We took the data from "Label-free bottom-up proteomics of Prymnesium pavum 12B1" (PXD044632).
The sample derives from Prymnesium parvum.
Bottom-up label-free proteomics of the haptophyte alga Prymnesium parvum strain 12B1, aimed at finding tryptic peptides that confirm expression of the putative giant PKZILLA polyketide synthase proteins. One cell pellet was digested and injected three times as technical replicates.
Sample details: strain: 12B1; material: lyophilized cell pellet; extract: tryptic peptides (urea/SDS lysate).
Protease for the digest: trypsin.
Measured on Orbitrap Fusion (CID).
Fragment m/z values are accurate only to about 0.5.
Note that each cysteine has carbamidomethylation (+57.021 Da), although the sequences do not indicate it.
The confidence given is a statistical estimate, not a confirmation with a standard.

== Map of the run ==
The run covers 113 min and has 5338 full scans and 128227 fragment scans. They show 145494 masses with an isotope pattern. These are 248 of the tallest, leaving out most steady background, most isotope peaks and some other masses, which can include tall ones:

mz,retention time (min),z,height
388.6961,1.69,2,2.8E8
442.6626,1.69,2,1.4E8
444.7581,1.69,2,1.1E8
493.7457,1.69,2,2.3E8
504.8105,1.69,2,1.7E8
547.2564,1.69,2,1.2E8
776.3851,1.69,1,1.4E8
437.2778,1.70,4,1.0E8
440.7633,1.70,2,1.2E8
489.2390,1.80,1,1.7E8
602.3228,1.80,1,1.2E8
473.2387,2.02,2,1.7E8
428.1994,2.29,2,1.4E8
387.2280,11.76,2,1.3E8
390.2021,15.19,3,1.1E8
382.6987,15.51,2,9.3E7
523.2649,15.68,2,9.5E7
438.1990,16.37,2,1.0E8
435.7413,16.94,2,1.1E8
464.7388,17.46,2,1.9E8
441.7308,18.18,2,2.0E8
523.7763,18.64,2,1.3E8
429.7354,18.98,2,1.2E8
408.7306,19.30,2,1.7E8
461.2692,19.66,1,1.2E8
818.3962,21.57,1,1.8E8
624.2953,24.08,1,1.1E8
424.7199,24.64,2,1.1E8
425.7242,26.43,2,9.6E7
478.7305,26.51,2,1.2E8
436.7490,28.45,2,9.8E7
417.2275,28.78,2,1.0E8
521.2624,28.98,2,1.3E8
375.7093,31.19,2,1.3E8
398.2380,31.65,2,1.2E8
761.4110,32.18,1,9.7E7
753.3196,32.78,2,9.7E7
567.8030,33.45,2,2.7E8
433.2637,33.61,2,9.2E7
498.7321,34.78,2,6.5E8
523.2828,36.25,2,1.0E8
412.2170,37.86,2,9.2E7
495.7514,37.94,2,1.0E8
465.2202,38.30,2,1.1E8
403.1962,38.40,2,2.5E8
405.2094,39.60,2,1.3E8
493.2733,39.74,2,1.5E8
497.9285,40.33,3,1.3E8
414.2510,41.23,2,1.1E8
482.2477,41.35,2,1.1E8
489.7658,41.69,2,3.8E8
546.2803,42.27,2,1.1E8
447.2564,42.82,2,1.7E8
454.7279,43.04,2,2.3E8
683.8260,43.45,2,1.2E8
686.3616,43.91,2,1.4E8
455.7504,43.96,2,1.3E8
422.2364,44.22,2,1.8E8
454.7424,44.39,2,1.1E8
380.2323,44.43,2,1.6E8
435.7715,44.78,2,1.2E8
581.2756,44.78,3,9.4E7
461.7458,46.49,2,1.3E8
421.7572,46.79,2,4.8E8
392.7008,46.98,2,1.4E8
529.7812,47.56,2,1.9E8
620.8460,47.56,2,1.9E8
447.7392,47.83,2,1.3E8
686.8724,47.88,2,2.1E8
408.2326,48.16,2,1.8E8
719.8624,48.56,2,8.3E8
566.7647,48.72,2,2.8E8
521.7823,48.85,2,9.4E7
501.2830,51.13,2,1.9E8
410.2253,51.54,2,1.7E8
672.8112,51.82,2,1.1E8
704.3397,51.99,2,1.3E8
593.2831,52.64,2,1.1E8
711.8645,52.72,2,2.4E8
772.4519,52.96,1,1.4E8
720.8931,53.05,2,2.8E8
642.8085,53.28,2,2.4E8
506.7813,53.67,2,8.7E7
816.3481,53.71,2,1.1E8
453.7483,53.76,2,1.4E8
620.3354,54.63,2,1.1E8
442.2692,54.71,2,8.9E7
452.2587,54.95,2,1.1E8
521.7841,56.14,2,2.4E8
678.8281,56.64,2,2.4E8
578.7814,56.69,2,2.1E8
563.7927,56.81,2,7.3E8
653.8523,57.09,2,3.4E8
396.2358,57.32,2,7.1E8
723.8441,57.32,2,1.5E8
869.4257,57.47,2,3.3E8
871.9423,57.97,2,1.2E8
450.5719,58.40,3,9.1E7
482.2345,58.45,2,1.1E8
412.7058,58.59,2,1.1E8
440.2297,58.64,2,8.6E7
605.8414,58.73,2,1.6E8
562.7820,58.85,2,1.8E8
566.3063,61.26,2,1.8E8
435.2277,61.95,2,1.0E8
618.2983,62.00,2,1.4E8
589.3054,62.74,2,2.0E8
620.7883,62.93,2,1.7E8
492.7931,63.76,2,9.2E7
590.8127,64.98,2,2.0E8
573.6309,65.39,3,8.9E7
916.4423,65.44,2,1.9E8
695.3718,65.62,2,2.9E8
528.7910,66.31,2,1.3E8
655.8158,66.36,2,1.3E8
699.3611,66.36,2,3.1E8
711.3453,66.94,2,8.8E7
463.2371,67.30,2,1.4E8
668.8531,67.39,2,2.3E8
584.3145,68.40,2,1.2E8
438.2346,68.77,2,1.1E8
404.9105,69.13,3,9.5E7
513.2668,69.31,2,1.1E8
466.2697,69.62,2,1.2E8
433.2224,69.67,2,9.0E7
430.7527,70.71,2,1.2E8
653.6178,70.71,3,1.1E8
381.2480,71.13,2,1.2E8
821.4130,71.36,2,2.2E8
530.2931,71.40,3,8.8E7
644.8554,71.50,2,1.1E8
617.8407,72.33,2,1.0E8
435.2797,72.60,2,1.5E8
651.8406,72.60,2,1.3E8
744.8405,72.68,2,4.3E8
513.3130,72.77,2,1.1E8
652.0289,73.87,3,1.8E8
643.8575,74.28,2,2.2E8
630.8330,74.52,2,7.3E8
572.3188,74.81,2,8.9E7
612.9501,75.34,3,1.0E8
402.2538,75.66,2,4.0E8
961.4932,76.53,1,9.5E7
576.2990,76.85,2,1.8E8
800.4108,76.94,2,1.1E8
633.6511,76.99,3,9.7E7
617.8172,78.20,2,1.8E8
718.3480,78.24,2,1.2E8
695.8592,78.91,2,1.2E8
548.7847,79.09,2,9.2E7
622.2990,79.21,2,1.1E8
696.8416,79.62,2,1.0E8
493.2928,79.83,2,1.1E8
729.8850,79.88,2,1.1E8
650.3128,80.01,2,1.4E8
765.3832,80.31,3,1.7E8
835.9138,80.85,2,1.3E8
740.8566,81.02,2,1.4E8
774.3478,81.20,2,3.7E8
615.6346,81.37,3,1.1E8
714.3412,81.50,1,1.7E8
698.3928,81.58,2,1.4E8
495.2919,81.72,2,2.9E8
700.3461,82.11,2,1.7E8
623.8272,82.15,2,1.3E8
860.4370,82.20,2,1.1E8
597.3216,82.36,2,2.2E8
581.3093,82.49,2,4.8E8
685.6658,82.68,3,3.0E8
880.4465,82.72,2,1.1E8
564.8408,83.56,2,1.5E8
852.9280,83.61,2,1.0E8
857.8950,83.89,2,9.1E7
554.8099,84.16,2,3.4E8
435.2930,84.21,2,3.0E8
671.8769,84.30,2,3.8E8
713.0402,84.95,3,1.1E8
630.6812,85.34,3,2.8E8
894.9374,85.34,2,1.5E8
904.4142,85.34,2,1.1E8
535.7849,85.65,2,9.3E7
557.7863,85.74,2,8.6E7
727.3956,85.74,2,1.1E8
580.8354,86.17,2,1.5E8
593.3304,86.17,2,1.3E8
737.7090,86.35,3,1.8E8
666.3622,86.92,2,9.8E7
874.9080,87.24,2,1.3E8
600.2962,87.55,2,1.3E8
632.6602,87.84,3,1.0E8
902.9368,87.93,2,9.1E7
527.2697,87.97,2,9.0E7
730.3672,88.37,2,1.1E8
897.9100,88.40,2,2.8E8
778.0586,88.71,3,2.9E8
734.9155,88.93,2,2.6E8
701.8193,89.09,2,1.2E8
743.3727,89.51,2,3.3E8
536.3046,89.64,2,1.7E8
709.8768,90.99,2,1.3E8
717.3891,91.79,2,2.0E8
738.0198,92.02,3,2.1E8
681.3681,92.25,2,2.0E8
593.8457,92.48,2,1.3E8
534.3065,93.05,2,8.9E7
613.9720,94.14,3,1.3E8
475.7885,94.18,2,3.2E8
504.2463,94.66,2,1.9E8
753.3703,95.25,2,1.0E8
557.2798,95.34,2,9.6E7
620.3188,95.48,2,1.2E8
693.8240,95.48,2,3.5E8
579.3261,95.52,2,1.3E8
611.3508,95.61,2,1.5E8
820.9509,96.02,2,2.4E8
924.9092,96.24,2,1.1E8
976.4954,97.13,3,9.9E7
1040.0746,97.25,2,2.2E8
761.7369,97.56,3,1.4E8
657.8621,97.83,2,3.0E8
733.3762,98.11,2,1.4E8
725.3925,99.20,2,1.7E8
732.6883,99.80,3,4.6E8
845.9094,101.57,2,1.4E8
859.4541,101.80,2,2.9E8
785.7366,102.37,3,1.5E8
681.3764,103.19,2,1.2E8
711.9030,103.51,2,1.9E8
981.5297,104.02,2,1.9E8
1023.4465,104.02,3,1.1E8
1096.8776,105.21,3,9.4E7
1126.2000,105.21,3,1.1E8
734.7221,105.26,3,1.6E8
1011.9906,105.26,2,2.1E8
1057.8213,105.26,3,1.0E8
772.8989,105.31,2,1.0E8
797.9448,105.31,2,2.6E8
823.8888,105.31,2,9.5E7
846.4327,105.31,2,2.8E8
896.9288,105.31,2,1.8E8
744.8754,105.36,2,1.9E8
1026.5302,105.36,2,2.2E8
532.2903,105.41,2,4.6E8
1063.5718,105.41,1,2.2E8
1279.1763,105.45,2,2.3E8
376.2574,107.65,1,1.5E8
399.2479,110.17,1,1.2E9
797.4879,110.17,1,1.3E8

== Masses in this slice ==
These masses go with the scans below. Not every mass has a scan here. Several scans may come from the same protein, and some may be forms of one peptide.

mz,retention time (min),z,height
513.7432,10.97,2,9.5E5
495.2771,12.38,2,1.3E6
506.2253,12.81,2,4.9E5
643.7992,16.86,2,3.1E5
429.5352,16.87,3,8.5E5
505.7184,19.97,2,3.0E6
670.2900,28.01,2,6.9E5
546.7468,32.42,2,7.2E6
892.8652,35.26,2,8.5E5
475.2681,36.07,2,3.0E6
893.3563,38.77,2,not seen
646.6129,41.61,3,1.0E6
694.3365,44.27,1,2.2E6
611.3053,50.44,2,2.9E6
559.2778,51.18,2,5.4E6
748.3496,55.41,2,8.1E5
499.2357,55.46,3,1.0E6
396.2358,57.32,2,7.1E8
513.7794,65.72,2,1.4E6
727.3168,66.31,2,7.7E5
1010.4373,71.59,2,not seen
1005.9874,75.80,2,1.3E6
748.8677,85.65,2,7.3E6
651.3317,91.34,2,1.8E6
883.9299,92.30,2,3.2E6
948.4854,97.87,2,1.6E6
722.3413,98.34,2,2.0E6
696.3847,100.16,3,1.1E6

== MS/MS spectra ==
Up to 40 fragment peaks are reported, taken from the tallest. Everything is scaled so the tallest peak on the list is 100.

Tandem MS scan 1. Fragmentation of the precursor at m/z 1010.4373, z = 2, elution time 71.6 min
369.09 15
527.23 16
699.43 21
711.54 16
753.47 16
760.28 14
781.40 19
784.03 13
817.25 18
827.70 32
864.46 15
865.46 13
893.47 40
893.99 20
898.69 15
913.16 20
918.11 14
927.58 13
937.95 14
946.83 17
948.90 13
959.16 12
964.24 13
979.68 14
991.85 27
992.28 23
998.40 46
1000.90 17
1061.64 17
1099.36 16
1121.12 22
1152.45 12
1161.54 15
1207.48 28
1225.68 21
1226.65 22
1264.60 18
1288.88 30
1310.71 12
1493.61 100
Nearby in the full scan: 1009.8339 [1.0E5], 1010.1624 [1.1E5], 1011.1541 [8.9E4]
Fragment assignments: y7 at 864.46, y13 at 1493.61, b5 at 527.23
Proposed sequence: LDANLPCDGAECEVETAR
Match confidence: 0.60
Other contenders: none
From: Uncharacterized protein (AB1Y20_012422, A0AB34IIQ1), if the peptide is right

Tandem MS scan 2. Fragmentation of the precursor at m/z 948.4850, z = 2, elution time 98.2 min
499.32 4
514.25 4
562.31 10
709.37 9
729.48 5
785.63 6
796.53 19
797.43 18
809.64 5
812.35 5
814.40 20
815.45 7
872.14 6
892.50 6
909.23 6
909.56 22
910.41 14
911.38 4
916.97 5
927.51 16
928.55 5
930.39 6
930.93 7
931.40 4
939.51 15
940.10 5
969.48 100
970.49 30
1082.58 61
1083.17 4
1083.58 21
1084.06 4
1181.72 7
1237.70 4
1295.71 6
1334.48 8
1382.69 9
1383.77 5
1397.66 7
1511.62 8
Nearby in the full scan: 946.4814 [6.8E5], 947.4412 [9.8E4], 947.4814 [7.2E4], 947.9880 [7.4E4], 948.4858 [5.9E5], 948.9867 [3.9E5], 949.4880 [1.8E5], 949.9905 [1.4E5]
Fragment assignments: y5 at 562.31, y6 at 709.37, y8 at 969.48, y9 at 1082.58, y10 at 1181.72, y11 at 1295.71, y12 at 1382.69, y13 at 1511.62, b5 at 514.25, b8 at 814.40, b9 at 927.51, b9-H2O at 909.56, precursor-H2O 2+ at 939.51, b8 iso1 at 815.45, b9-H2O iso1 at 910.41, b9 iso1 at 928.55, y8 iso1 at 970.49, y12 iso1 at 1383.77
Proposed sequence: LATVESNVLPYFEQSAK
Match confidence: 0.99
Other contenders: none
From: RNA helicase (AB1Y20_015762, A0AB34K3W6)

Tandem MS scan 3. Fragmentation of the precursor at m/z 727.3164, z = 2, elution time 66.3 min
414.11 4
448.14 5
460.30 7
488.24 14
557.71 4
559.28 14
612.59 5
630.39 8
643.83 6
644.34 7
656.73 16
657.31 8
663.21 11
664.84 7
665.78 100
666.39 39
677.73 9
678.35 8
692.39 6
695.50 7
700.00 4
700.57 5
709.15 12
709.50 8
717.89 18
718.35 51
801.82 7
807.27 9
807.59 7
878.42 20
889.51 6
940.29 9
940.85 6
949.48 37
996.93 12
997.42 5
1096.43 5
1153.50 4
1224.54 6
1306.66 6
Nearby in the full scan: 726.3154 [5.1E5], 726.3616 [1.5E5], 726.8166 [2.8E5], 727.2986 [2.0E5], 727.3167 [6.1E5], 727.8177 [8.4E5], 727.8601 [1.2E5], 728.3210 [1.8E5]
Fragment assignments: y3 at 448.14, y5 at 692.39, y6 at 807.27, y7 at 878.42, y8 at 949.48, y9 at 1096.43, y10 at 1153.50, y11 at 1224.54, y12 2+ at 663.21, b5-NH3 at 488.24, b7-NH3 at 630.39, b6-NH3 or y4-H2O at 559.28, precursor-H2O 2+ at 718.35
Proposed sequence: QTAGFAADDESWR
Match confidence: 0.99
Other contenders: none
From: UBC core domain-containing protein (AB1Y20_008825, A0AB34ISK5)

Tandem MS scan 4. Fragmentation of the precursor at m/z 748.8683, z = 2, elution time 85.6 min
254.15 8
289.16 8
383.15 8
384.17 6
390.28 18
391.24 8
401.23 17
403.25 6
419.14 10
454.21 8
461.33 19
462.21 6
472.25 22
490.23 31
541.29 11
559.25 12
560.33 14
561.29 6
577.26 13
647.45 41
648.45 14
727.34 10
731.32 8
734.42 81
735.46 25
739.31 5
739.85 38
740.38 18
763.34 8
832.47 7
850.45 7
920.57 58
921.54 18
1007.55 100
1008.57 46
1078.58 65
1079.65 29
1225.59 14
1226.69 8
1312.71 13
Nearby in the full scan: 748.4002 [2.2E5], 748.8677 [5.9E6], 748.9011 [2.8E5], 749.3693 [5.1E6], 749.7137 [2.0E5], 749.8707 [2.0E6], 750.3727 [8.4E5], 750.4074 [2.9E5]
Fragment assignments: y3 at 289.16, y4 at 390.28, y5 at 461.33, y6 at 560.33, y7 at 647.45, y8 at 734.42, y9 at 920.57, y10 at 1007.55, y11 at 1078.58, y12 at 1225.59, y13 at 1312.71, b4 at 419.14, b5 at 490.23, b6 at 577.26, b7 at 763.34, b8 at 850.45, b3-H2O at 254.15, b4-H2O at 401.23, b5-H2O at 472.25, b6-H2O at 559.25, b8-H2O at 832.47, precursor-H2O 2+ at 739.85, y6 iso1 at 561.29, y7 iso1 at 648.45, y8 iso1 at 735.46, y9 iso1 at 921.54, y10 iso1 at 1008.57, y11 iso1 at 1079.65, y12 iso1 at 1226.69
Proposed sequence: SPSFASWSSVATAAK
Match confidence: 0.99
Other contenders: none
From: Phospho-2-dehydro-3-deoxyheptonate aldolase (AB1Y20_015825, A0AB34K1K0)

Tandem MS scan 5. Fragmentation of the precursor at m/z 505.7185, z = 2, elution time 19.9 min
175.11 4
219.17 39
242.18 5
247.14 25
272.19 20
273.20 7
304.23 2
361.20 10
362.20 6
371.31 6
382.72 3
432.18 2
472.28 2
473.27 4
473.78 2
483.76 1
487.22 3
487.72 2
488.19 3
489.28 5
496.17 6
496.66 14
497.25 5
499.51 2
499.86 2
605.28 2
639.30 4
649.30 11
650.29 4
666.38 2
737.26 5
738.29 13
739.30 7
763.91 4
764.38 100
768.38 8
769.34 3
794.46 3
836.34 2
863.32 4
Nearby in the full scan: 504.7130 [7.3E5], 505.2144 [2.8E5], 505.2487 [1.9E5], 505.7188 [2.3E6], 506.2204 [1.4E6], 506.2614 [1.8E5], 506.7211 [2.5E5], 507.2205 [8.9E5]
Fragment assignments: y1 at 175.11, y2 at 304.23, y3 at 361.20, y4 at 489.28, y5 at 649.30, y6 at 764.38, y6 2+ at 382.72, y7 at 863.32, y7 2+ at 432.18, b2 at 247.14, b3 at 362.20, b5 at 650.29, b7 at 836.34, y4-NH3 at 472.28, a2 at 219.17, precursor-H2O 2+ at 496.66
Proposed sequence: FVDCQGER
Match confidence: 0.99
Other contenders: none
From: Phospho-2-dehydro-3-deoxyheptonate aldolase (AB1Y20_015825, A0AB34K1K0)

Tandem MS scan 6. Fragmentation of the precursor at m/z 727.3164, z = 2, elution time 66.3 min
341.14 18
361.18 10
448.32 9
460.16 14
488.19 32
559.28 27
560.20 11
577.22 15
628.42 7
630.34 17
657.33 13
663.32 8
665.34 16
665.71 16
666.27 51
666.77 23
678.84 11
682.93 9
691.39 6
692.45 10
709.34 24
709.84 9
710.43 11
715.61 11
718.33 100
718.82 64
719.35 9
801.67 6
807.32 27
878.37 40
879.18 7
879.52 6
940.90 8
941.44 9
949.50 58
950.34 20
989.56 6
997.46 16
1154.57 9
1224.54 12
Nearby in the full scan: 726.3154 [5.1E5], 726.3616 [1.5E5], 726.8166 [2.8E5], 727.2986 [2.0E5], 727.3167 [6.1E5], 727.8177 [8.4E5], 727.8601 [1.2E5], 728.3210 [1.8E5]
Same precursor as scan 3 and at about the same time. Shared peaks include scan 3's y3, y5, y6, y7, y8, y11 and y12 2+.
Fragment assignments: y2 at 361.18, y3 at 448.32, y5 at 692.45, y6 at 807.32, y7 at 878.37, y8 at 949.50, y11 at 1224.54, y12 2+ at 663.32, b4-NH3 at 341.14, b5-NH3 at 488.19, b7-NH3 at 630.34, b10-NH3 at 989.56, b6-NH3 or y4-H2O at 559.28, y4 or y10 2+ at 577.22, precursor-H2O 2+ at 718.33, y7 iso1 at 879.18, y8 iso1 at 950.34
Proposed sequence: QTAGFAADDESWR
Match confidence: 0.99
Other contenders: none
From: UBC core domain-containing protein (AB1Y20_008825, A0AB34ISK5)

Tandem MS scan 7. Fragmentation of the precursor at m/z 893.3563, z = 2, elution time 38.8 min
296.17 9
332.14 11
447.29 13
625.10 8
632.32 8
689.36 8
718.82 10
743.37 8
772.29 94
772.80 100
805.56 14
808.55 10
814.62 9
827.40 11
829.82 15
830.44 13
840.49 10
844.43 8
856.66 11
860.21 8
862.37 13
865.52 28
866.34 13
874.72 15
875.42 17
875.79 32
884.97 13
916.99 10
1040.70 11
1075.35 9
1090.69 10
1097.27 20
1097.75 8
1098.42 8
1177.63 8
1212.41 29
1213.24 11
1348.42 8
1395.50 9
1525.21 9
Fragment assignments: y9 at 1097.27, y10 at 1212.41, y13 2+ at 772.80, b6 at 689.36, b8 at 860.21, b12 at 1395.50, y10 iso1 at 1213.24
Proposed sequence: LEPYAN(deam)GNCNTCSER
Match confidence: 0.90
Other contenders: none
From: DUF305 domain-containing protein (AB1Y20_011881, A0AB34IHS1)

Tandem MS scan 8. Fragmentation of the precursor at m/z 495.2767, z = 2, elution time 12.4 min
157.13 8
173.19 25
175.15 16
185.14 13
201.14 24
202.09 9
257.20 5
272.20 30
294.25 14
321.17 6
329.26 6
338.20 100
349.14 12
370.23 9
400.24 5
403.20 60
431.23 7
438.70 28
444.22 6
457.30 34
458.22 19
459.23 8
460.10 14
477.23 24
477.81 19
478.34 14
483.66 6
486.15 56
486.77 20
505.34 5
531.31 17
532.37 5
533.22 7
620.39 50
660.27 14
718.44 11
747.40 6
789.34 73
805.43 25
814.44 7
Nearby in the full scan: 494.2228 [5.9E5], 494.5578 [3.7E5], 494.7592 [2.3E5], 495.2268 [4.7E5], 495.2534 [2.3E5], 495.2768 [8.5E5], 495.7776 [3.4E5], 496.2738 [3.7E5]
Fragment assignments: y1 at 175.15, y2 at 272.20, y3 at 400.24, y4 at 457.30, y5 at 620.39, y7 at 805.43, y7 2+ at 403.20, y8 2+ at 438.70, b2 at 185.14, b4 at 370.23, b5 at 533.22, b7 at 718.44, a5 at 505.34, precursor-H2O 2+ at 486.15
Proposed sequence: LAGQYGKPR
Match confidence: 0.99
Other contenders: none
From: Phospho-2-dehydro-3-deoxyheptonate aldolase (AB1Y20_015825, A0AB34K1K0)

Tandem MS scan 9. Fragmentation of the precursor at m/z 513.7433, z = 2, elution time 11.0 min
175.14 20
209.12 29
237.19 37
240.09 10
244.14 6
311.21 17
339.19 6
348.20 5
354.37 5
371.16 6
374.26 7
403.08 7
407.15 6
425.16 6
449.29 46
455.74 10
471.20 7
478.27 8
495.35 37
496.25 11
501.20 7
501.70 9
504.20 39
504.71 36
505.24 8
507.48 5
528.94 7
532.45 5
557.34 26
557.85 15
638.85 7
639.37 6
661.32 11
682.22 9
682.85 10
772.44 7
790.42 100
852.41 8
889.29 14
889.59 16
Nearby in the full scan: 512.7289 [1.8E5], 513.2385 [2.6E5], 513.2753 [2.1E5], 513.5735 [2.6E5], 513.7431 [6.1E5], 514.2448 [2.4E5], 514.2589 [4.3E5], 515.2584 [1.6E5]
Fragment assignments: y1 at 175.14, y4 at 532.45, y5 at 661.32, y6 at 790.42, y7 at 889.59, b2 at 237.19, b4 at 495.35, b7 at 852.41, y6-H2O at 772.44, b3-H2O at 348.20, b4-NH3 at 478.27, a2 at 209.12, precursor-H2O 2+ at 504.71, b4 iso1 at 496.25
Proposed sequence: HVEEEVER
Match confidence: 0.99
Other contenders: none
From: Ribosome silencing factor (AB1Y20_011833, A0AB34IJJ9)

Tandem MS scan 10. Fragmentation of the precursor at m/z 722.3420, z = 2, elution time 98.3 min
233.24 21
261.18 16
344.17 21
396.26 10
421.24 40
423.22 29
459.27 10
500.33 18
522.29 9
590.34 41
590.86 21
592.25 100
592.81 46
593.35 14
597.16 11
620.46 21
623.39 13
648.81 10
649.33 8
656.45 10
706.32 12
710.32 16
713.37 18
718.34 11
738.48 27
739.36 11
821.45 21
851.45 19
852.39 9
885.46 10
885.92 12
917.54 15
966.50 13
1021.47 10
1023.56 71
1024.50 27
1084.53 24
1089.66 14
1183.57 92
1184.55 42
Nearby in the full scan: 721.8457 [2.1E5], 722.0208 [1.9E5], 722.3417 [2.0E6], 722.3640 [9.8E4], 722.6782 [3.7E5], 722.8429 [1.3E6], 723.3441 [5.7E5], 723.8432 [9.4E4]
Fragment assignments: y3 at 423.22, y4 at 522.29, y5 at 623.39, y6 at 738.48, y7 at 851.45, y8 at 966.50, y9 at 1023.56, y10 at 1183.57, y10 2+ at 592.25, y11 2+ at 648.81, b2 at 261.18, b3 at 421.24, b6 at 706.32, b7 at 821.45, b9 at 1021.47, a2 at 233.24, precursor-H2O 2+ at 713.37, y6 iso1 at 739.36, y7 iso1 at 852.39, y9 iso1 at 1024.50, y10 iso1 at 1184.55
Proposed sequence: FLCGDLDTVFEK
Match confidence: 0.99
Other contenders: none
From: DUF305 domain-containing protein (AB1Y20_011881, A0AB34IHS1)

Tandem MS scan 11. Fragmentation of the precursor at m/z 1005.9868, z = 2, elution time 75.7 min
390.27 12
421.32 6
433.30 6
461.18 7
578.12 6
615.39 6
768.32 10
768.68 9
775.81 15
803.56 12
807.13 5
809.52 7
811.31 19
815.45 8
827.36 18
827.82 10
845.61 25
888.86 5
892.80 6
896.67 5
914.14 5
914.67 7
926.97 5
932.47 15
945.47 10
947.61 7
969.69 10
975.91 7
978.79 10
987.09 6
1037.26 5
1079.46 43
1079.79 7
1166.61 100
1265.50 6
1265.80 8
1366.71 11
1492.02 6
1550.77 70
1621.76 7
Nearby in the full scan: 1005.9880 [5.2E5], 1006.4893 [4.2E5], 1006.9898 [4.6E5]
Fragment assignments: y7 at 768.32, y10 at 1079.46, y11 at 1166.61, y12 at 1265.80, y13 at 1366.71, y15 at 1550.77, y15 2+ at 775.81, y16 at 1621.76, y16 2+ at 811.31, b3 at 390.27, b4 at 461.18, b8 at 845.61, b9 at 932.47, b8-H2O at 827.36, b9-H2O at 914.67, a4 at 433.30
Proposed sequence: LLYAPSTVSPVDSTCGTSR
Match confidence: 0.90
Other contenders: none
From: DUF305 domain-containing protein (AB1Y20_011881, A0AB34IHS1)

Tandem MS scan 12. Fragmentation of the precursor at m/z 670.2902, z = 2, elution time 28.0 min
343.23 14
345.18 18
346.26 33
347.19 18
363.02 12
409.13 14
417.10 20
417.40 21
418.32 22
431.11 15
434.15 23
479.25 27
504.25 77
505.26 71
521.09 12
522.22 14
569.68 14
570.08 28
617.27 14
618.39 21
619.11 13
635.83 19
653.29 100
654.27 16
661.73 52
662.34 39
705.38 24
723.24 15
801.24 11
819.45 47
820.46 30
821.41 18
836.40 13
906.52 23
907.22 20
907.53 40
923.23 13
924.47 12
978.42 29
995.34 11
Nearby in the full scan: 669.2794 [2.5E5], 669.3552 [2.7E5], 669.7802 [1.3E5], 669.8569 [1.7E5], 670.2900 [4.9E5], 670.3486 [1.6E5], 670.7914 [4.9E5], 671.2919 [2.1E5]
Fragment assignments: y3 at 346.26, y4 at 417.40, y5 at 504.25, y6 at 617.27, y8 at 819.45, y9 at 906.52, b3 at 363.02, b4 at 434.15, b5 at 521.09, b7 at 723.24, b8 at 836.40, b9 at 923.23, b3-H2O at 345.18, precursor-H2O 2+ at 661.73, y8 iso1 at 820.46
Proposed sequence: DSCASDSISAAQK
Match confidence: 0.99
Other contenders: none
From: NADP-dependent oxidoreductase domain-containing protein (AB1Y20_020596, A0AB34JY22)

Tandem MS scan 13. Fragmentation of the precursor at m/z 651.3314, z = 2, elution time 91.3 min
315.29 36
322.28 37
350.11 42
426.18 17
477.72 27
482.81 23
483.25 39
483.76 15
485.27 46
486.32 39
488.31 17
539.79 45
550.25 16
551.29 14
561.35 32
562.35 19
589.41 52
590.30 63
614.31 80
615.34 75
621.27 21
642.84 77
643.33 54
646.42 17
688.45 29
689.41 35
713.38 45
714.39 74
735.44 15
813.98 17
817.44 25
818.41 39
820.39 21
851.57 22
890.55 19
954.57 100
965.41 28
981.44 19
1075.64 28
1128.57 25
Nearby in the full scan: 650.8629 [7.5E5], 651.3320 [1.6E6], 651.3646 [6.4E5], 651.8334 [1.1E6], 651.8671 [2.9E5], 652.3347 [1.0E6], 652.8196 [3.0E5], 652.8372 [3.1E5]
Fragment assignments: y2 at 322.28, y3 at 485.27, y4 at 614.31, y5 at 713.38, y8 2+ at 482.81, b6 at 589.41, b7 at 688.45, b8 at 817.44
Proposed sequence: (pyro)-QLLGGHVEYFR
Match confidence: 0.99
Other contenders: none
From: Phospho-2-dehydro-3-deoxyheptonate aldolase (AB1Y20_015825, A0AB34K1K0)

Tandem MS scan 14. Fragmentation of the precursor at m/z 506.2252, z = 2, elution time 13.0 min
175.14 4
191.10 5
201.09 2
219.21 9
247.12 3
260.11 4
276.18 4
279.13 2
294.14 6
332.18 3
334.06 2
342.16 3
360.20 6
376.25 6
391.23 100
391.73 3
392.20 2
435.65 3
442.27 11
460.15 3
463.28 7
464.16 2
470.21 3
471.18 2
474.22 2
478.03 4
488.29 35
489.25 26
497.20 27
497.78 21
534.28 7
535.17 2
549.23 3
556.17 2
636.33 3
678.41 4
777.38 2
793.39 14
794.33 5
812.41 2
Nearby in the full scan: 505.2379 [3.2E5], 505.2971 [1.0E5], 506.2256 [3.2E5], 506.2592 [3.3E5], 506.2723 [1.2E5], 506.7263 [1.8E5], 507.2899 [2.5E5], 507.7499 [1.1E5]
Fragment assignments: y1 at 175.14, y4 at 376.25, y5 at 463.28, y6 at 534.28, y8 at 678.41, y9 at 793.39, b2 at 219.21, b3 at 334.06, b4 at 391.23, b6 at 549.23, b7 at 636.33, b2-H2O at 201.09, b5-H2O at 460.15, a2 at 191.10, precursor-H2O 2+ at 497.20, y5 iso1 at 464.16, y6 iso1 at 535.17, y9 iso1 at 794.33
Proposed sequence: FADGSASGSGR
Match confidence: 0.99
Other contenders: none
From: RNA helicase (AB1Y20_015762, A0AB34K3W6)

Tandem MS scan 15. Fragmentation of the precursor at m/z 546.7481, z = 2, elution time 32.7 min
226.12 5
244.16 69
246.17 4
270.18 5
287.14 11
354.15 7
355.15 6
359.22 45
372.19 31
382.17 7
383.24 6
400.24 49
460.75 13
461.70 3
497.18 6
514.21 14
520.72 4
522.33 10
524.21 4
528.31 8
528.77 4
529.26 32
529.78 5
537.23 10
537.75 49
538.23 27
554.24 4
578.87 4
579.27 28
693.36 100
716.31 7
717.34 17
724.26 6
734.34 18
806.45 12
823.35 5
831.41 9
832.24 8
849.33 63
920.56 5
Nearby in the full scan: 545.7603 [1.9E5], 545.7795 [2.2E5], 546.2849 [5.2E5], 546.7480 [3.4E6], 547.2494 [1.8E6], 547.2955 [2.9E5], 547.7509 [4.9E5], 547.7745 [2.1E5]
Fragment assignments: y2 at 244.16, y3 at 359.22, y4 at 522.33, y5 at 579.27, y6 at 693.36, y7 at 806.45, y8 at 920.56, y8 2+ at 460.75, b3 at 287.14, b4 at 400.24, b5 at 514.21, b7 at 734.34, b8 at 849.33, y2-H2O at 226.12, b3-NH3 at 270.18, b4-H2O at 382.17, b5-NH3 at 497.18, b6-NH3 at 554.24, b7-H2O at 716.31, b7-NH3 at 717.34, b8-H2O at 831.41, a4 at 372.19, precursor-H2O 2+ at 537.75
Proposed sequence: GDNINGYDPK
Match confidence: 0.99
Other contenders: none
From: Phospho-2-dehydro-3-deoxyheptonate aldolase (AB1Y20_015825, A0AB34K1K0)

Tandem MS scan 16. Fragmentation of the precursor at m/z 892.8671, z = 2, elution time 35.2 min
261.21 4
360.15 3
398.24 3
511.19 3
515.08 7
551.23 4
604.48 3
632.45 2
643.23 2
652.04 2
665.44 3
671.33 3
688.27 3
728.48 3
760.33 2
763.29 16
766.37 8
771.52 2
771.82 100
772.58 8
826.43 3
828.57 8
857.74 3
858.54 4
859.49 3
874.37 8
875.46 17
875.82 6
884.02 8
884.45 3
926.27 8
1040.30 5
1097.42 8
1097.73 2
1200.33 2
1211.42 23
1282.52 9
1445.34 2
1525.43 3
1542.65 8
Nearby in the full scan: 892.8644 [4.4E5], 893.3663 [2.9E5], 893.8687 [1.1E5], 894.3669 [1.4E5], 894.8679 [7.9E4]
Fragment assignments: y4 at 551.23, y6 at 766.37, y7 at 926.27, y8 at 1040.30, y9 at 1097.42, y10 at 1211.42, y11 at 1282.52, y13 at 1542.65, y13 2+ at 771.82, b6 at 688.27, b6-NH3 at 671.33, y13-H2O 2+ or y13-NH3 2+ at 763.29, precursor-H2O 2+ at 884.02
Proposed sequence: LEPYANGNCNTCSER
Match confidence: 0.99
Other contenders: none
From: DUF305 domain-containing protein (AB1Y20_011881, A0AB34IHS1)

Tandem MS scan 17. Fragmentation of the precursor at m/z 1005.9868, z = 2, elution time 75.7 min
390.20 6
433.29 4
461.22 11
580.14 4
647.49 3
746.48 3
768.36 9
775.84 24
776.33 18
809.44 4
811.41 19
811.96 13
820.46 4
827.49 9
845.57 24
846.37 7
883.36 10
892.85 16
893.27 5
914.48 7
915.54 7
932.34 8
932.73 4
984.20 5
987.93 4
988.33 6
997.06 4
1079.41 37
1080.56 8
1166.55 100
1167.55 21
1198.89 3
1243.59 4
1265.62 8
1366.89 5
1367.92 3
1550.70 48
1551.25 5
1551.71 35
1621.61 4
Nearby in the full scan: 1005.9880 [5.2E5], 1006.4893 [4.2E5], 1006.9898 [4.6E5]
Same precursor as scan 11 and at about the same time. Recurring here: scan 11's y7, y10, y11, y12, y15, y15 2+, y16 and y16 2+.
Fragment assignments: y5 at 580.14, y7 at 768.36, y8 at 883.36, y10 at 1079.41, y11 at 1166.55, y12 at 1265.62, y15 at 1550.70, y15 2+ at 775.84, y16 at 1621.61, y16 2+ at 811.41, y17 2+ at 892.85, b3 at 390.20, b4 at 461.22, b7 at 746.48, b8 at 845.57, b9 at 932.34, b12 at 1243.59, b8-H2O at 827.49, b9-H2O at 914.48, a4 at 433.29, precursor-H2O 2+ at 997.06, b8 iso1 at 846.37, y10 iso1 at 1080.56, y11 iso1 at 1167.55
Proposed sequence: LLYAPSTVSPVDSTCGTSR
Match confidence: 0.99
Other contenders: none
From: DUF305 domain-containing protein (AB1Y20_011881, A0AB34IHS1)

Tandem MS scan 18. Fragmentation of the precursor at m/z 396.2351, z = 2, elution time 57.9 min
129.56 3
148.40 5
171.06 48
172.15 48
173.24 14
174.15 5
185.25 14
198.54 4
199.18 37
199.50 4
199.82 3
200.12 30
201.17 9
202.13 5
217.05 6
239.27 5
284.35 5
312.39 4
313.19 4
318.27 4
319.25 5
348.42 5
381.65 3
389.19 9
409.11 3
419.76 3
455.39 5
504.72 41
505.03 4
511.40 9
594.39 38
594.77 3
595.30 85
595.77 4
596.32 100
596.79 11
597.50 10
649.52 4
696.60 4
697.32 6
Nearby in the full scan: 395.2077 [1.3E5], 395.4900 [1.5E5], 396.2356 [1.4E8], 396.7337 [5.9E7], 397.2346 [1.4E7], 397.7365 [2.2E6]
Fragment assignments: -
Proposed sequence: no reliable match

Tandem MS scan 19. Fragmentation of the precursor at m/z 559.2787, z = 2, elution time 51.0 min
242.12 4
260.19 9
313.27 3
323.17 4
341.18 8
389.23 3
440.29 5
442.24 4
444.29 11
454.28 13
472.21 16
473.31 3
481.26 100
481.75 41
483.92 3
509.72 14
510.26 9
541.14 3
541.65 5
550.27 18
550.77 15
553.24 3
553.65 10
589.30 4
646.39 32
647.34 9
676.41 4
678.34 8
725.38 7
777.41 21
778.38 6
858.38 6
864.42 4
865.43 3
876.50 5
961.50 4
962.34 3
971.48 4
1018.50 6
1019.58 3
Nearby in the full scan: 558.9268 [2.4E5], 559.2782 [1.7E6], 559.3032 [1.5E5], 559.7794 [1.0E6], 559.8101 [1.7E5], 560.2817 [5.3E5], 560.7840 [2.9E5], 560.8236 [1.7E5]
Fragment assignments: y2 at 260.19, y3 at 389.23, y5 at 589.30, y6 at 646.39, y7 at 777.41, y8 at 864.42, y9 at 961.50, y9 2+ at 481.26, y10 at 1018.50, y10 2+ at 509.72, b4 at 341.18, b5 at 472.21, b9 at 858.38, b10 at 971.48, y2-H2O at 242.12, b4-H2O at 323.17, b5-H2O at 454.28, a4 at 313.27, a5 at 444.29, precursor-H2O 2+ at 550.27, b5 iso1 at 473.31, y6 iso1 at 647.34, y7 iso1 at 778.38, y9 iso1 at 962.34, y10 iso1 at 1019.58
Proposed sequence: VGPSMGAEELK
Match confidence: 0.99
Other contenders: none
From: Phospho-2-dehydro-3-deoxyheptonate aldolase (AB1Y20_015825, A0AB34K1K0)

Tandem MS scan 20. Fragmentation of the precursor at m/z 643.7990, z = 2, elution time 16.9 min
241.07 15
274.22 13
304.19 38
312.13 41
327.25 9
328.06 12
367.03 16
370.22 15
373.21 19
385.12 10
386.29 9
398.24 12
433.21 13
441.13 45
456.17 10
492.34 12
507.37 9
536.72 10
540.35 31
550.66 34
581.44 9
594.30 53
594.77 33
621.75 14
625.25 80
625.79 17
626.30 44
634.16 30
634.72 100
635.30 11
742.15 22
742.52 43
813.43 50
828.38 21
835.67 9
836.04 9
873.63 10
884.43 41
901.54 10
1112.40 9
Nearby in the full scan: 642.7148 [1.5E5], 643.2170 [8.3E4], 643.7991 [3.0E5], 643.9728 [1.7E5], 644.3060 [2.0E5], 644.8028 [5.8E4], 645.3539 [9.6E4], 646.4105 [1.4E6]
Fragment assignments: y2 at 312.13, y3 at 441.13, y4 at 540.35, y6 at 742.52, y7 at 813.43, y8 at 884.43, y9 2+ at 507.37, y10 2+ at 550.66, b3 at 274.22, b11 at 1112.40, b4-H2O at 385.12, b5-H2O at 456.17, b9-H2O at 828.38, precursor-H2O 2+ at 634.72
Proposed sequence: GESEAATTVEHR
Match confidence: 0.99
Other contenders: none
From: RNA helicase (AB1Y20_015762, A0AB34K3W6)

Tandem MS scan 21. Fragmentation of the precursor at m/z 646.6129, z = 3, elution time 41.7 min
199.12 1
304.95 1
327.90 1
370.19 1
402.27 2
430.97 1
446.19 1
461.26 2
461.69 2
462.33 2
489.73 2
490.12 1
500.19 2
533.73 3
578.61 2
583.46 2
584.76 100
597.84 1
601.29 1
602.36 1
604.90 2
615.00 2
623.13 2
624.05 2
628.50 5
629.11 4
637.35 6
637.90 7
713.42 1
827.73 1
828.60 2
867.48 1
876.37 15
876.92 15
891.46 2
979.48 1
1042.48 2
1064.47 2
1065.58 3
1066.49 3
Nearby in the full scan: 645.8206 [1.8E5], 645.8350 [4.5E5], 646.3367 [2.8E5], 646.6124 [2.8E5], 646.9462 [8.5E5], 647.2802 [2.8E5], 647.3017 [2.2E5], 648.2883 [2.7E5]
Fragment assignments: y12 2+ at 604.90, y17 2+ at 876.37, y17 3+ at 584.76, y18 3+ at 623.13
Proposed sequence: ADPDDTDDTTPADIGPGHK
Match confidence: 0.90
Other contenders: none
From: Clusterin-associated protein 1 (AB1Y20_018141, A0AB34JN67)

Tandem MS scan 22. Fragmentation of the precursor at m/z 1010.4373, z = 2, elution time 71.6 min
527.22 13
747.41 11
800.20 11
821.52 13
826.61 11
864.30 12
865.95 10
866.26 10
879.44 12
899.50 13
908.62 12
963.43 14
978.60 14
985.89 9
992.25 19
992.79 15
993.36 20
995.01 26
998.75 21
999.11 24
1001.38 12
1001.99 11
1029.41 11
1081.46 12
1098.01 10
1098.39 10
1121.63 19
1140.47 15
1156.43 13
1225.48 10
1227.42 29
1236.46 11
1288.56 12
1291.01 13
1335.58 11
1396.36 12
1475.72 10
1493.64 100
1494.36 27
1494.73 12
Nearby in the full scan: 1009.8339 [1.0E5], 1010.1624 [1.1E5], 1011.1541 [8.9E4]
Fragment assignments: y7 at 864.30, y8 at 993.36, y10 at 1121.63, y11 at 1236.46, y12 at 1396.36, y13 at 1493.64, y13 2+ at 747.41, b5 at 527.22, b8 at 899.50, b11 at 1156.43, precursor-H2O 2+ at 1001.38
Proposed sequence: LDANLPCDGAECEVETAR
Match confidence: 0.90
Other contenders: none
From: Uncharacterized protein (AB1Y20_012422, A0AB34IIQ1)

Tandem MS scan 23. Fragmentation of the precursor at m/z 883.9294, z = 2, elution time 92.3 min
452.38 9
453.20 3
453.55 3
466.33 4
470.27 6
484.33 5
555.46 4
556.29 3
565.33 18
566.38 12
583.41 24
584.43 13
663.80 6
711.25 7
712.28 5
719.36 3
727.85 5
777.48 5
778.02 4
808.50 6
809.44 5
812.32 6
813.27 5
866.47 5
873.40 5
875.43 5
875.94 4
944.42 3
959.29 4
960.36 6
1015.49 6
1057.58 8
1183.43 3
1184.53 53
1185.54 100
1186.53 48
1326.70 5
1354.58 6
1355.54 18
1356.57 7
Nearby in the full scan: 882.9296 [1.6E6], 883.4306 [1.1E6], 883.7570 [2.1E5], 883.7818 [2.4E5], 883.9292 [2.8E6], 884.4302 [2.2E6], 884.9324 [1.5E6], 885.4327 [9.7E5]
Fragment assignments: y10 at 1184.53, b5 at 470.27, b6 at 583.41, b10 at 1057.58, b5-H2O at 452.38, b6-H2O at 565.33, a6 at 555.46, b5-H2O iso1 at 453.20
Proposed sequence: AAPDDIDDPFEIPPVR
Match confidence: 0.30
Other contenders: none
From: Uncharacterized protein (AB1Y20_008283, A0AB34IU77), if the peptide is right

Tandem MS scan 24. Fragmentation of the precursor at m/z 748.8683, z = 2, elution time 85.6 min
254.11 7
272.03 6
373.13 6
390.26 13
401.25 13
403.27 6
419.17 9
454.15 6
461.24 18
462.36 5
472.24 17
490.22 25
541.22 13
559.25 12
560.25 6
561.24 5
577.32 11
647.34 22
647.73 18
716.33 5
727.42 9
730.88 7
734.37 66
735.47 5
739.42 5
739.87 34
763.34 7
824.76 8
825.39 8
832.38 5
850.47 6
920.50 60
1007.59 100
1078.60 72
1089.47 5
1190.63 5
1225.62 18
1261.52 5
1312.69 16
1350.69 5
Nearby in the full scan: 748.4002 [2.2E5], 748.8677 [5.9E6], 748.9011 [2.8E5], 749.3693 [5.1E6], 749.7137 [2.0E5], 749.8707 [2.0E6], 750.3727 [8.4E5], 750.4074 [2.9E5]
The same precursor as scan 4 and at about the same time. Shared peaks include that scan's y5, y7, y8, y9, y10, y11, y12 and y13.
Fragment assignments: y4 at 390.26, y5 at 461.24, y7 at 647.34, y8 at 734.37, y9 at 920.50, y10 at 1007.59, y11 at 1078.60, y12 at 1225.62, y13 at 1312.69, b4 at 419.17, b5 at 490.22, b6 at 577.32, b7 at 763.34, b8 at 850.47, b14 at 1350.69, y4-NH3 at 373.13, y8-H2O at 716.33, b3-H2O at 254.11, b4-H2O at 401.25, b5-H2O at 472.24, b6-H2O at 559.25, b8-H2O at 832.38, b11-H2O at 1089.47, b12-H2O at 1190.63, b13-H2O at 1261.52, precursor-H2O 2+ at 739.87, y8 iso1 at 735.47
Proposed sequence: SPSFASWSSVATAAK
Match confidence: 0.99
Other contenders: none
From: Phospho-2-dehydro-3-deoxyheptonate aldolase (AB1Y20_015825, A0AB34K1K0)

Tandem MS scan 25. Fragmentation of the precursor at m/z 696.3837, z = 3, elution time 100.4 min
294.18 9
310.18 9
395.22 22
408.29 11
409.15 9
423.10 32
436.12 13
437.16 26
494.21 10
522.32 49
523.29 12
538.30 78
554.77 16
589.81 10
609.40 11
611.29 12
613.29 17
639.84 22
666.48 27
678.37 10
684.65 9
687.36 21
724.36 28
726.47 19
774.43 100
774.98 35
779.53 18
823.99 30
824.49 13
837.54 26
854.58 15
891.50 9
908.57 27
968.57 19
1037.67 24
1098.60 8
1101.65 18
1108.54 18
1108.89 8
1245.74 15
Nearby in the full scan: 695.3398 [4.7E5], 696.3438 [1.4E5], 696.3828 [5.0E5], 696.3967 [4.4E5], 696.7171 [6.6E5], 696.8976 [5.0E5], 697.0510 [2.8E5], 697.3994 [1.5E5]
Fragment assignments: y5 at 609.40, y6 at 724.36, y7 at 837.54, y8 at 968.57, y10 2+ at 589.81, y14 2+ at 774.43, y15 2+ at 823.99, b3-H2O at 310.18, b5-H2O at 522.32, b9-H2O at 891.50, b11-H2O at 1101.65, b5-H2O iso1 at 523.29
Proposed sequence: EPTLVGKPSPLMIDYIVSK
Match confidence: 0.90
Other contenders: none
From: Phosphoglycolate phosphatase (AB1Y20_018274, A0AB34JRA4)

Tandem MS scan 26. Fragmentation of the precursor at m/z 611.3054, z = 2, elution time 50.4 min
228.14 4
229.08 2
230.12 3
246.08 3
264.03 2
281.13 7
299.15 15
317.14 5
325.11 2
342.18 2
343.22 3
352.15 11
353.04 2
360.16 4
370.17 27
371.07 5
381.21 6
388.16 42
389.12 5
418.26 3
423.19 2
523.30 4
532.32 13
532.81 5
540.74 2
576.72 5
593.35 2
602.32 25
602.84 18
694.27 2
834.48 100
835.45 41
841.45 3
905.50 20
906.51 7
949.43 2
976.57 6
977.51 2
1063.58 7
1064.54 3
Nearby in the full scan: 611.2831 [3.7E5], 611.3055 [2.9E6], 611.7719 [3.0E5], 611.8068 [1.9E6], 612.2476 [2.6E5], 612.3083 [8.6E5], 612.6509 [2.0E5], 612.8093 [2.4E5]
Fragment assignments: y3 at 381.21, y8 at 834.48, y9 at 905.50, y10 at 976.57, y11 at 1063.58, y11 2+ at 532.32, b3 at 246.08, b4 at 317.14, b5 at 388.16, b10 at 841.45, y11-H2O 2+ at 523.30, b3-H2O at 228.14, b4-H2O at 299.15, b5-H2O at 370.17, precursor-H2O 2+ at 602.32, b5-H2O iso1 at 371.07, b5 iso1 at 389.12, y8 iso1 at 835.45, y9 iso1 at 906.51, y10 iso1 at 977.51, y11 iso1 at 1064.54
Proposed sequence: SASAAPADAVSFK
Match confidence: 0.90
Other contenders: none
From: Phosphoglycolate phosphatase (AB1Y20_018274, A0AB34JRA4)

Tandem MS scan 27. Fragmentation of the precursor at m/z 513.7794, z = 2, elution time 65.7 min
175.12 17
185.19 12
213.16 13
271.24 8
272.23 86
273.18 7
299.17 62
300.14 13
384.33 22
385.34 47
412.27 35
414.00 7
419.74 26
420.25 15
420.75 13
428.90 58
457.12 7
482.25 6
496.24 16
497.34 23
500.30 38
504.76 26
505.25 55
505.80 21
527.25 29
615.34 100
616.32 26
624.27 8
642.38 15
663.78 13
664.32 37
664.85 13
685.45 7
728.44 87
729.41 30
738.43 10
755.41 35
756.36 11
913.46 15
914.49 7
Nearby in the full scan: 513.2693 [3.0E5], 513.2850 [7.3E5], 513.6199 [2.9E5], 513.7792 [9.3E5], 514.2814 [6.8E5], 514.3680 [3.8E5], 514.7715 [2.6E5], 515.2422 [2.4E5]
Fragment assignments: y1 at 175.12, y2 at 272.23, y3 at 385.34, y4 at 500.30, y5 at 615.34, y6 at 728.44, y7 2+ at 428.90, y8 at 913.46, y8 2+ at 457.12, b3 at 299.17, b4 at 412.27, b5 at 527.25, b6 at 642.38, b7 at 755.41, y4-H2O at 482.25, y7-H2O 2+ at 419.74, b6-H2O at 624.27, b7-NH3 at 738.43, a3 at 271.24, precursor-H2O 2+ at 505.25, y5 iso1 at 616.32, y6 iso1 at 729.41, b7 iso1 at 756.36, y8 iso1 at 914.49
Proposed sequence: LGQLDDLPR
Match confidence: 0.99
Other contenders: none
From: Ribosome silencing factor (AB1Y20_011833, A0AB34IJJ9)

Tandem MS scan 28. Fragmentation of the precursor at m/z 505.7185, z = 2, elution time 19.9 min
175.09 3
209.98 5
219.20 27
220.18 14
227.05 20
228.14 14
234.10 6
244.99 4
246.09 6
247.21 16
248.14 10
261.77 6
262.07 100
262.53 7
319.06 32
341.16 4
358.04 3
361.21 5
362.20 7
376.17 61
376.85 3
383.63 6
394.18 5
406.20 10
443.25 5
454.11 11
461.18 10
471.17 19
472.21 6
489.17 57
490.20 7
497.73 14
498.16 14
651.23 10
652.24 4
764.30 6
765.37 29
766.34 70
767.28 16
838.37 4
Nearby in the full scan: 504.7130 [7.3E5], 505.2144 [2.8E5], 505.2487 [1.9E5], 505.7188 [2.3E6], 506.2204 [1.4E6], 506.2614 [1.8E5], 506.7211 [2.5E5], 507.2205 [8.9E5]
The same precursor as scan 5 and at about the same time. Recurring here: that scan's b2, b3, y1, y3, y4 and y6.
Fragment assignments: y1 at 175.09, y3 at 361.21, y4 at 489.17, y6 at 764.30, b2 at 247.21, b3 at 362.20, y4-H2O at 471.17, a2 at 219.20, y4 iso1 at 490.20
Proposed sequence: FVDCQGER
Match confidence: 0.98
Other contenders: none
From: Phospho-2-dehydro-3-deoxyheptonate aldolase (AB1Y20_015825, A0AB34K1K0)

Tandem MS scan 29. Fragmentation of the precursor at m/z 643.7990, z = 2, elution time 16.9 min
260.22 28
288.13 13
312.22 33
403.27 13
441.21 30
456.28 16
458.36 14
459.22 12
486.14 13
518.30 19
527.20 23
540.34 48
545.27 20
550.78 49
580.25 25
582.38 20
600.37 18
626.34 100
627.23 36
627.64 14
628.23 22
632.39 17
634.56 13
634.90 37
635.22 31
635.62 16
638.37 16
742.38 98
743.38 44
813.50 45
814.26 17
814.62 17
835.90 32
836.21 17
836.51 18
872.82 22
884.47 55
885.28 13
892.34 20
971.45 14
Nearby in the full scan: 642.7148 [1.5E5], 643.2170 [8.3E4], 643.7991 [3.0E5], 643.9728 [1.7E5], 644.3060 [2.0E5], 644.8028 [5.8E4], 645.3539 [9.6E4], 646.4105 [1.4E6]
Same precursor as scan 20 and at about the same time. Shared peaks include that scan's y2, y3, y4, y6, y7, y8 and y10 2+.
Fragment assignments: y2 at 312.22, y3 at 441.21, y4 at 540.34, y6 at 742.38, y7 at 813.50, y8 at 884.47, y10 2+ at 550.78, b4 at 403.27, b6 at 545.27, b5-H2O at 456.28, b6-H2O at 527.20, precursor-H2O 2+ at 634.90, y6 iso1 at 743.38, y8 iso1 at 885.28
Proposed sequence: GESEAATTVEHR
Match confidence: 0.99
Other contenders: none
From: RNA helicase (AB1Y20_015762, A0AB34K3W6)

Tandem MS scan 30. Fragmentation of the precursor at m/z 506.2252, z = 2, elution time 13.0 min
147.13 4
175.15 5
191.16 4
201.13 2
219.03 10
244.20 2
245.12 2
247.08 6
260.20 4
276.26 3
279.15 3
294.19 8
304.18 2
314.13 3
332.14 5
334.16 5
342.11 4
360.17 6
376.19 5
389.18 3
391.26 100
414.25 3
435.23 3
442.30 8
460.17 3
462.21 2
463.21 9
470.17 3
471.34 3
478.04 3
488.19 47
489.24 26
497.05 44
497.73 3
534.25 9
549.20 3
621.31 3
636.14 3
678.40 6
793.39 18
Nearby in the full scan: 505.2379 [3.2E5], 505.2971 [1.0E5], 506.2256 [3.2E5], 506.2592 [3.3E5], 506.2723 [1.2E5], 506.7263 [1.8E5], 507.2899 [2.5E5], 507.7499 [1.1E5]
The same precursor as scan 14 and at about the same time. The peaks in common include that scan's b6, b7, y1, y4, y5, y6, y8 and y9.
Fragment assignments: y1 at 175.15, y4 at 376.19, y5 at 463.21, y6 at 534.25, y7 at 621.31, y8 at 678.40, y9 at 793.39, b2 at 219.03, b3 at 334.16, b4 at 391.26, b6 at 549.20, b7 at 636.14, b2-H2O at 201.13, b5-H2O at 460.17, a2 at 191.16, precursor-H2O 2+ at 497.05
Proposed sequence: FADGSASGSGR
Match confidence: 0.99
Other contenders: none
From: RNA helicase (AB1Y20_015762, A0AB34K3W6)

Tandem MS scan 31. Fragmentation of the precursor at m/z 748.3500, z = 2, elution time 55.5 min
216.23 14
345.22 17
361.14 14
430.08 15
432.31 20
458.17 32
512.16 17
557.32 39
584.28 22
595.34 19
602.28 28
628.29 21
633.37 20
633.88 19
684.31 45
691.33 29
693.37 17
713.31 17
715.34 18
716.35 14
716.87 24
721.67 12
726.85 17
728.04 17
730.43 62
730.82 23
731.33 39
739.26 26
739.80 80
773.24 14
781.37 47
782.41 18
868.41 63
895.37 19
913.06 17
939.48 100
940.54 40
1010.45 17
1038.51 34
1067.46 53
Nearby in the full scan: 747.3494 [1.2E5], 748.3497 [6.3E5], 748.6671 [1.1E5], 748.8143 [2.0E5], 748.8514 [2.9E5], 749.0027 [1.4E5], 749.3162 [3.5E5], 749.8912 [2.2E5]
Fragment assignments: y3 at 361.14, y4 at 432.31, y5 at 595.34, y7 at 781.37, y8 at 868.41, y9 at 939.48, y10 at 1038.51, b2 at 216.23, b3 at 345.22, b4 at 458.17, b5 at 557.32, b6 at 628.29, b7 at 715.34, precursor-H2O 2+ at 739.80, y7 iso1 at 782.41, y9 iso1 at 940.54
Proposed sequence: TNELVASGEYADAR
Match confidence: 0.99
Other contenders: none
From: Solute carrier family 40 protein (AB1Y20_019494, A0AB34JV73)

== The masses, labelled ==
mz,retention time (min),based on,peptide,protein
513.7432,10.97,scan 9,HVEEEVER,Ribosome silencing factor (A0AB34IJJ9)
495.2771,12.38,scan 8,LAGQYGKPR,Phospho-2-dehydro-3-deoxyheptonate aldolase (A0AB34K1K0)
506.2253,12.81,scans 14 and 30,FADGSASGSGR,RNA helicase (A0AB34K3W6)
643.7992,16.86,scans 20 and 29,GESEAATTVEHR,RNA helicase (A0AB34K3W6)
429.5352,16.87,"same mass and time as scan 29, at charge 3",GESEAATTVEHR,RNA helicase (A0AB34K3W6)
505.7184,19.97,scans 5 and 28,FVDCQGER,Phospho-2-dehydro-3-deoxyheptonate aldolase (A0AB34K1K0)
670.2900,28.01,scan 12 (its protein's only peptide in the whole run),DSCASDSISAAQK,NADP-dependent oxidoreductase domain-containing protein (A0AB34JY22) (rests on one peptide)
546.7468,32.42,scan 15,GDNINGYDPK,Phospho-2-dehydro-3-deoxyheptonate aldolase (A0AB34K1K0)
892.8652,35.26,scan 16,LEPYANGNCNTCSER,DUF305 domain-containing protein (A0AB34IHS1)
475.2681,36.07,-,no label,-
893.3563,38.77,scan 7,LEPYAN(deam)GNCNTCSER,DUF305 domain-containing protein (A0AB34IHS1)
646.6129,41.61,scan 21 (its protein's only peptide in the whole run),ADPDDTDDTTPADIGPGHK,Clusterin-associated protein 1 (A0AB34JN67) (rests on one peptide)
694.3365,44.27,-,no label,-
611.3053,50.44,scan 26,SASAAPADAVSFK,Phosphoglycolate phosphatase (A0AB34JRA4)
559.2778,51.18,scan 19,VGPSMGAEELK,Phospho-2-dehydro-3-deoxyheptonate aldolase (A0AB34K1K0)
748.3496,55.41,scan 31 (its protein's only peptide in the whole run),TNELVASGEYADAR,Solute carrier family 40 protein (A0AB34JV73) (rests on one peptide)
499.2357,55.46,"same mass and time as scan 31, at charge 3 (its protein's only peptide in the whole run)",TNELVASGEYADAR,Solute carrier family 40 protein (A0AB34JV73) (rests on one peptide)
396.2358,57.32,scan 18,no label,-
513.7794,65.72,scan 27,LGQLDDLPR,Ribosome silencing factor (A0AB34IJJ9)
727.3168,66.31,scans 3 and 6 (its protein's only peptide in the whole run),QTAGFAADDESWR,UBC core domain-containing protein (A0AB34ISK5) (rests on one peptide)
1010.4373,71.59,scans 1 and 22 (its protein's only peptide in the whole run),LDANLPCDGAECEVETAR,Uncharacterized protein (A0AB34IIQ1) (rests on one peptide)
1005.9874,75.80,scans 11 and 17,LLYAPSTVSPVDSTCGTSR,DUF305 domain-containing protein (A0AB34IHS1)
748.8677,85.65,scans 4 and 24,SPSFASWSSVATAAK,Phospho-2-dehydro-3-deoxyheptonate aldolase (A0AB34K1K0)
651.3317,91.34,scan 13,(pyro)-QLLGGHVEYFR,Phospho-2-dehydro-3-deoxyheptonate aldolase (A0AB34K1K0)
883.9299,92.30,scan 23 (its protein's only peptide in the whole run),AAPDDIDDPFEIPPVR (only a guess),"Uncharacterized protein (A0AB34IU77), if the peptide is right (rests on one peptide)"
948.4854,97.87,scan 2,LATVESNVLPYFEQSAK,RNA helicase (A0AB34K3W6)
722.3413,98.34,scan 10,FLCGDLDTVFEK,DUF305 domain-containing protein (A0AB34IHS1)
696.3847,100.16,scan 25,EPTLVGKPSPLMIDYIVSK,Phosphoglycolate phosphatase (A0AB34JRA4)

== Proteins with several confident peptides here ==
- Scans 2, 14, 20, 29 and 30: 3 peptides of RNA helicase (AB1Y20_015762, A0AB34K3W6). These scans cover residues 363-374, 550-566 and 674-684 of its 771 residues.
- Scans 4, 5, 8, 13, 15, 19, 24 and 28: 6 peptides of Phospho-2-dehydro-3-deoxyheptonate aldolase (AB1Y20_015825, A0AB34K1K0). These scans cover residues 84-91, 120-128, 146-155, 203-217, 265-275 and 285-295 of its 442 residues.
- Scans 7, 10, 11, 16 and 17: 3 peptides of DUF305 domain-containing protein (AB1Y20_011881, A0AB34IHS1). These scans cover residues 565-610 of its 1080 residues.
- Scans 9 and 27: 2 peptides of Ribosome silencing factor (AB1Y20_011833, A0AB34IJJ9). These scans cover residues 121-128 and 254-262 of its 357 residues.
- Scans 25 and 26: 2 peptides of Phosphoglycolate phosphatase (AB1Y20_018274, A0AB34JRA4). These scans cover residues 39-51 and 267-285 of its 347 residues.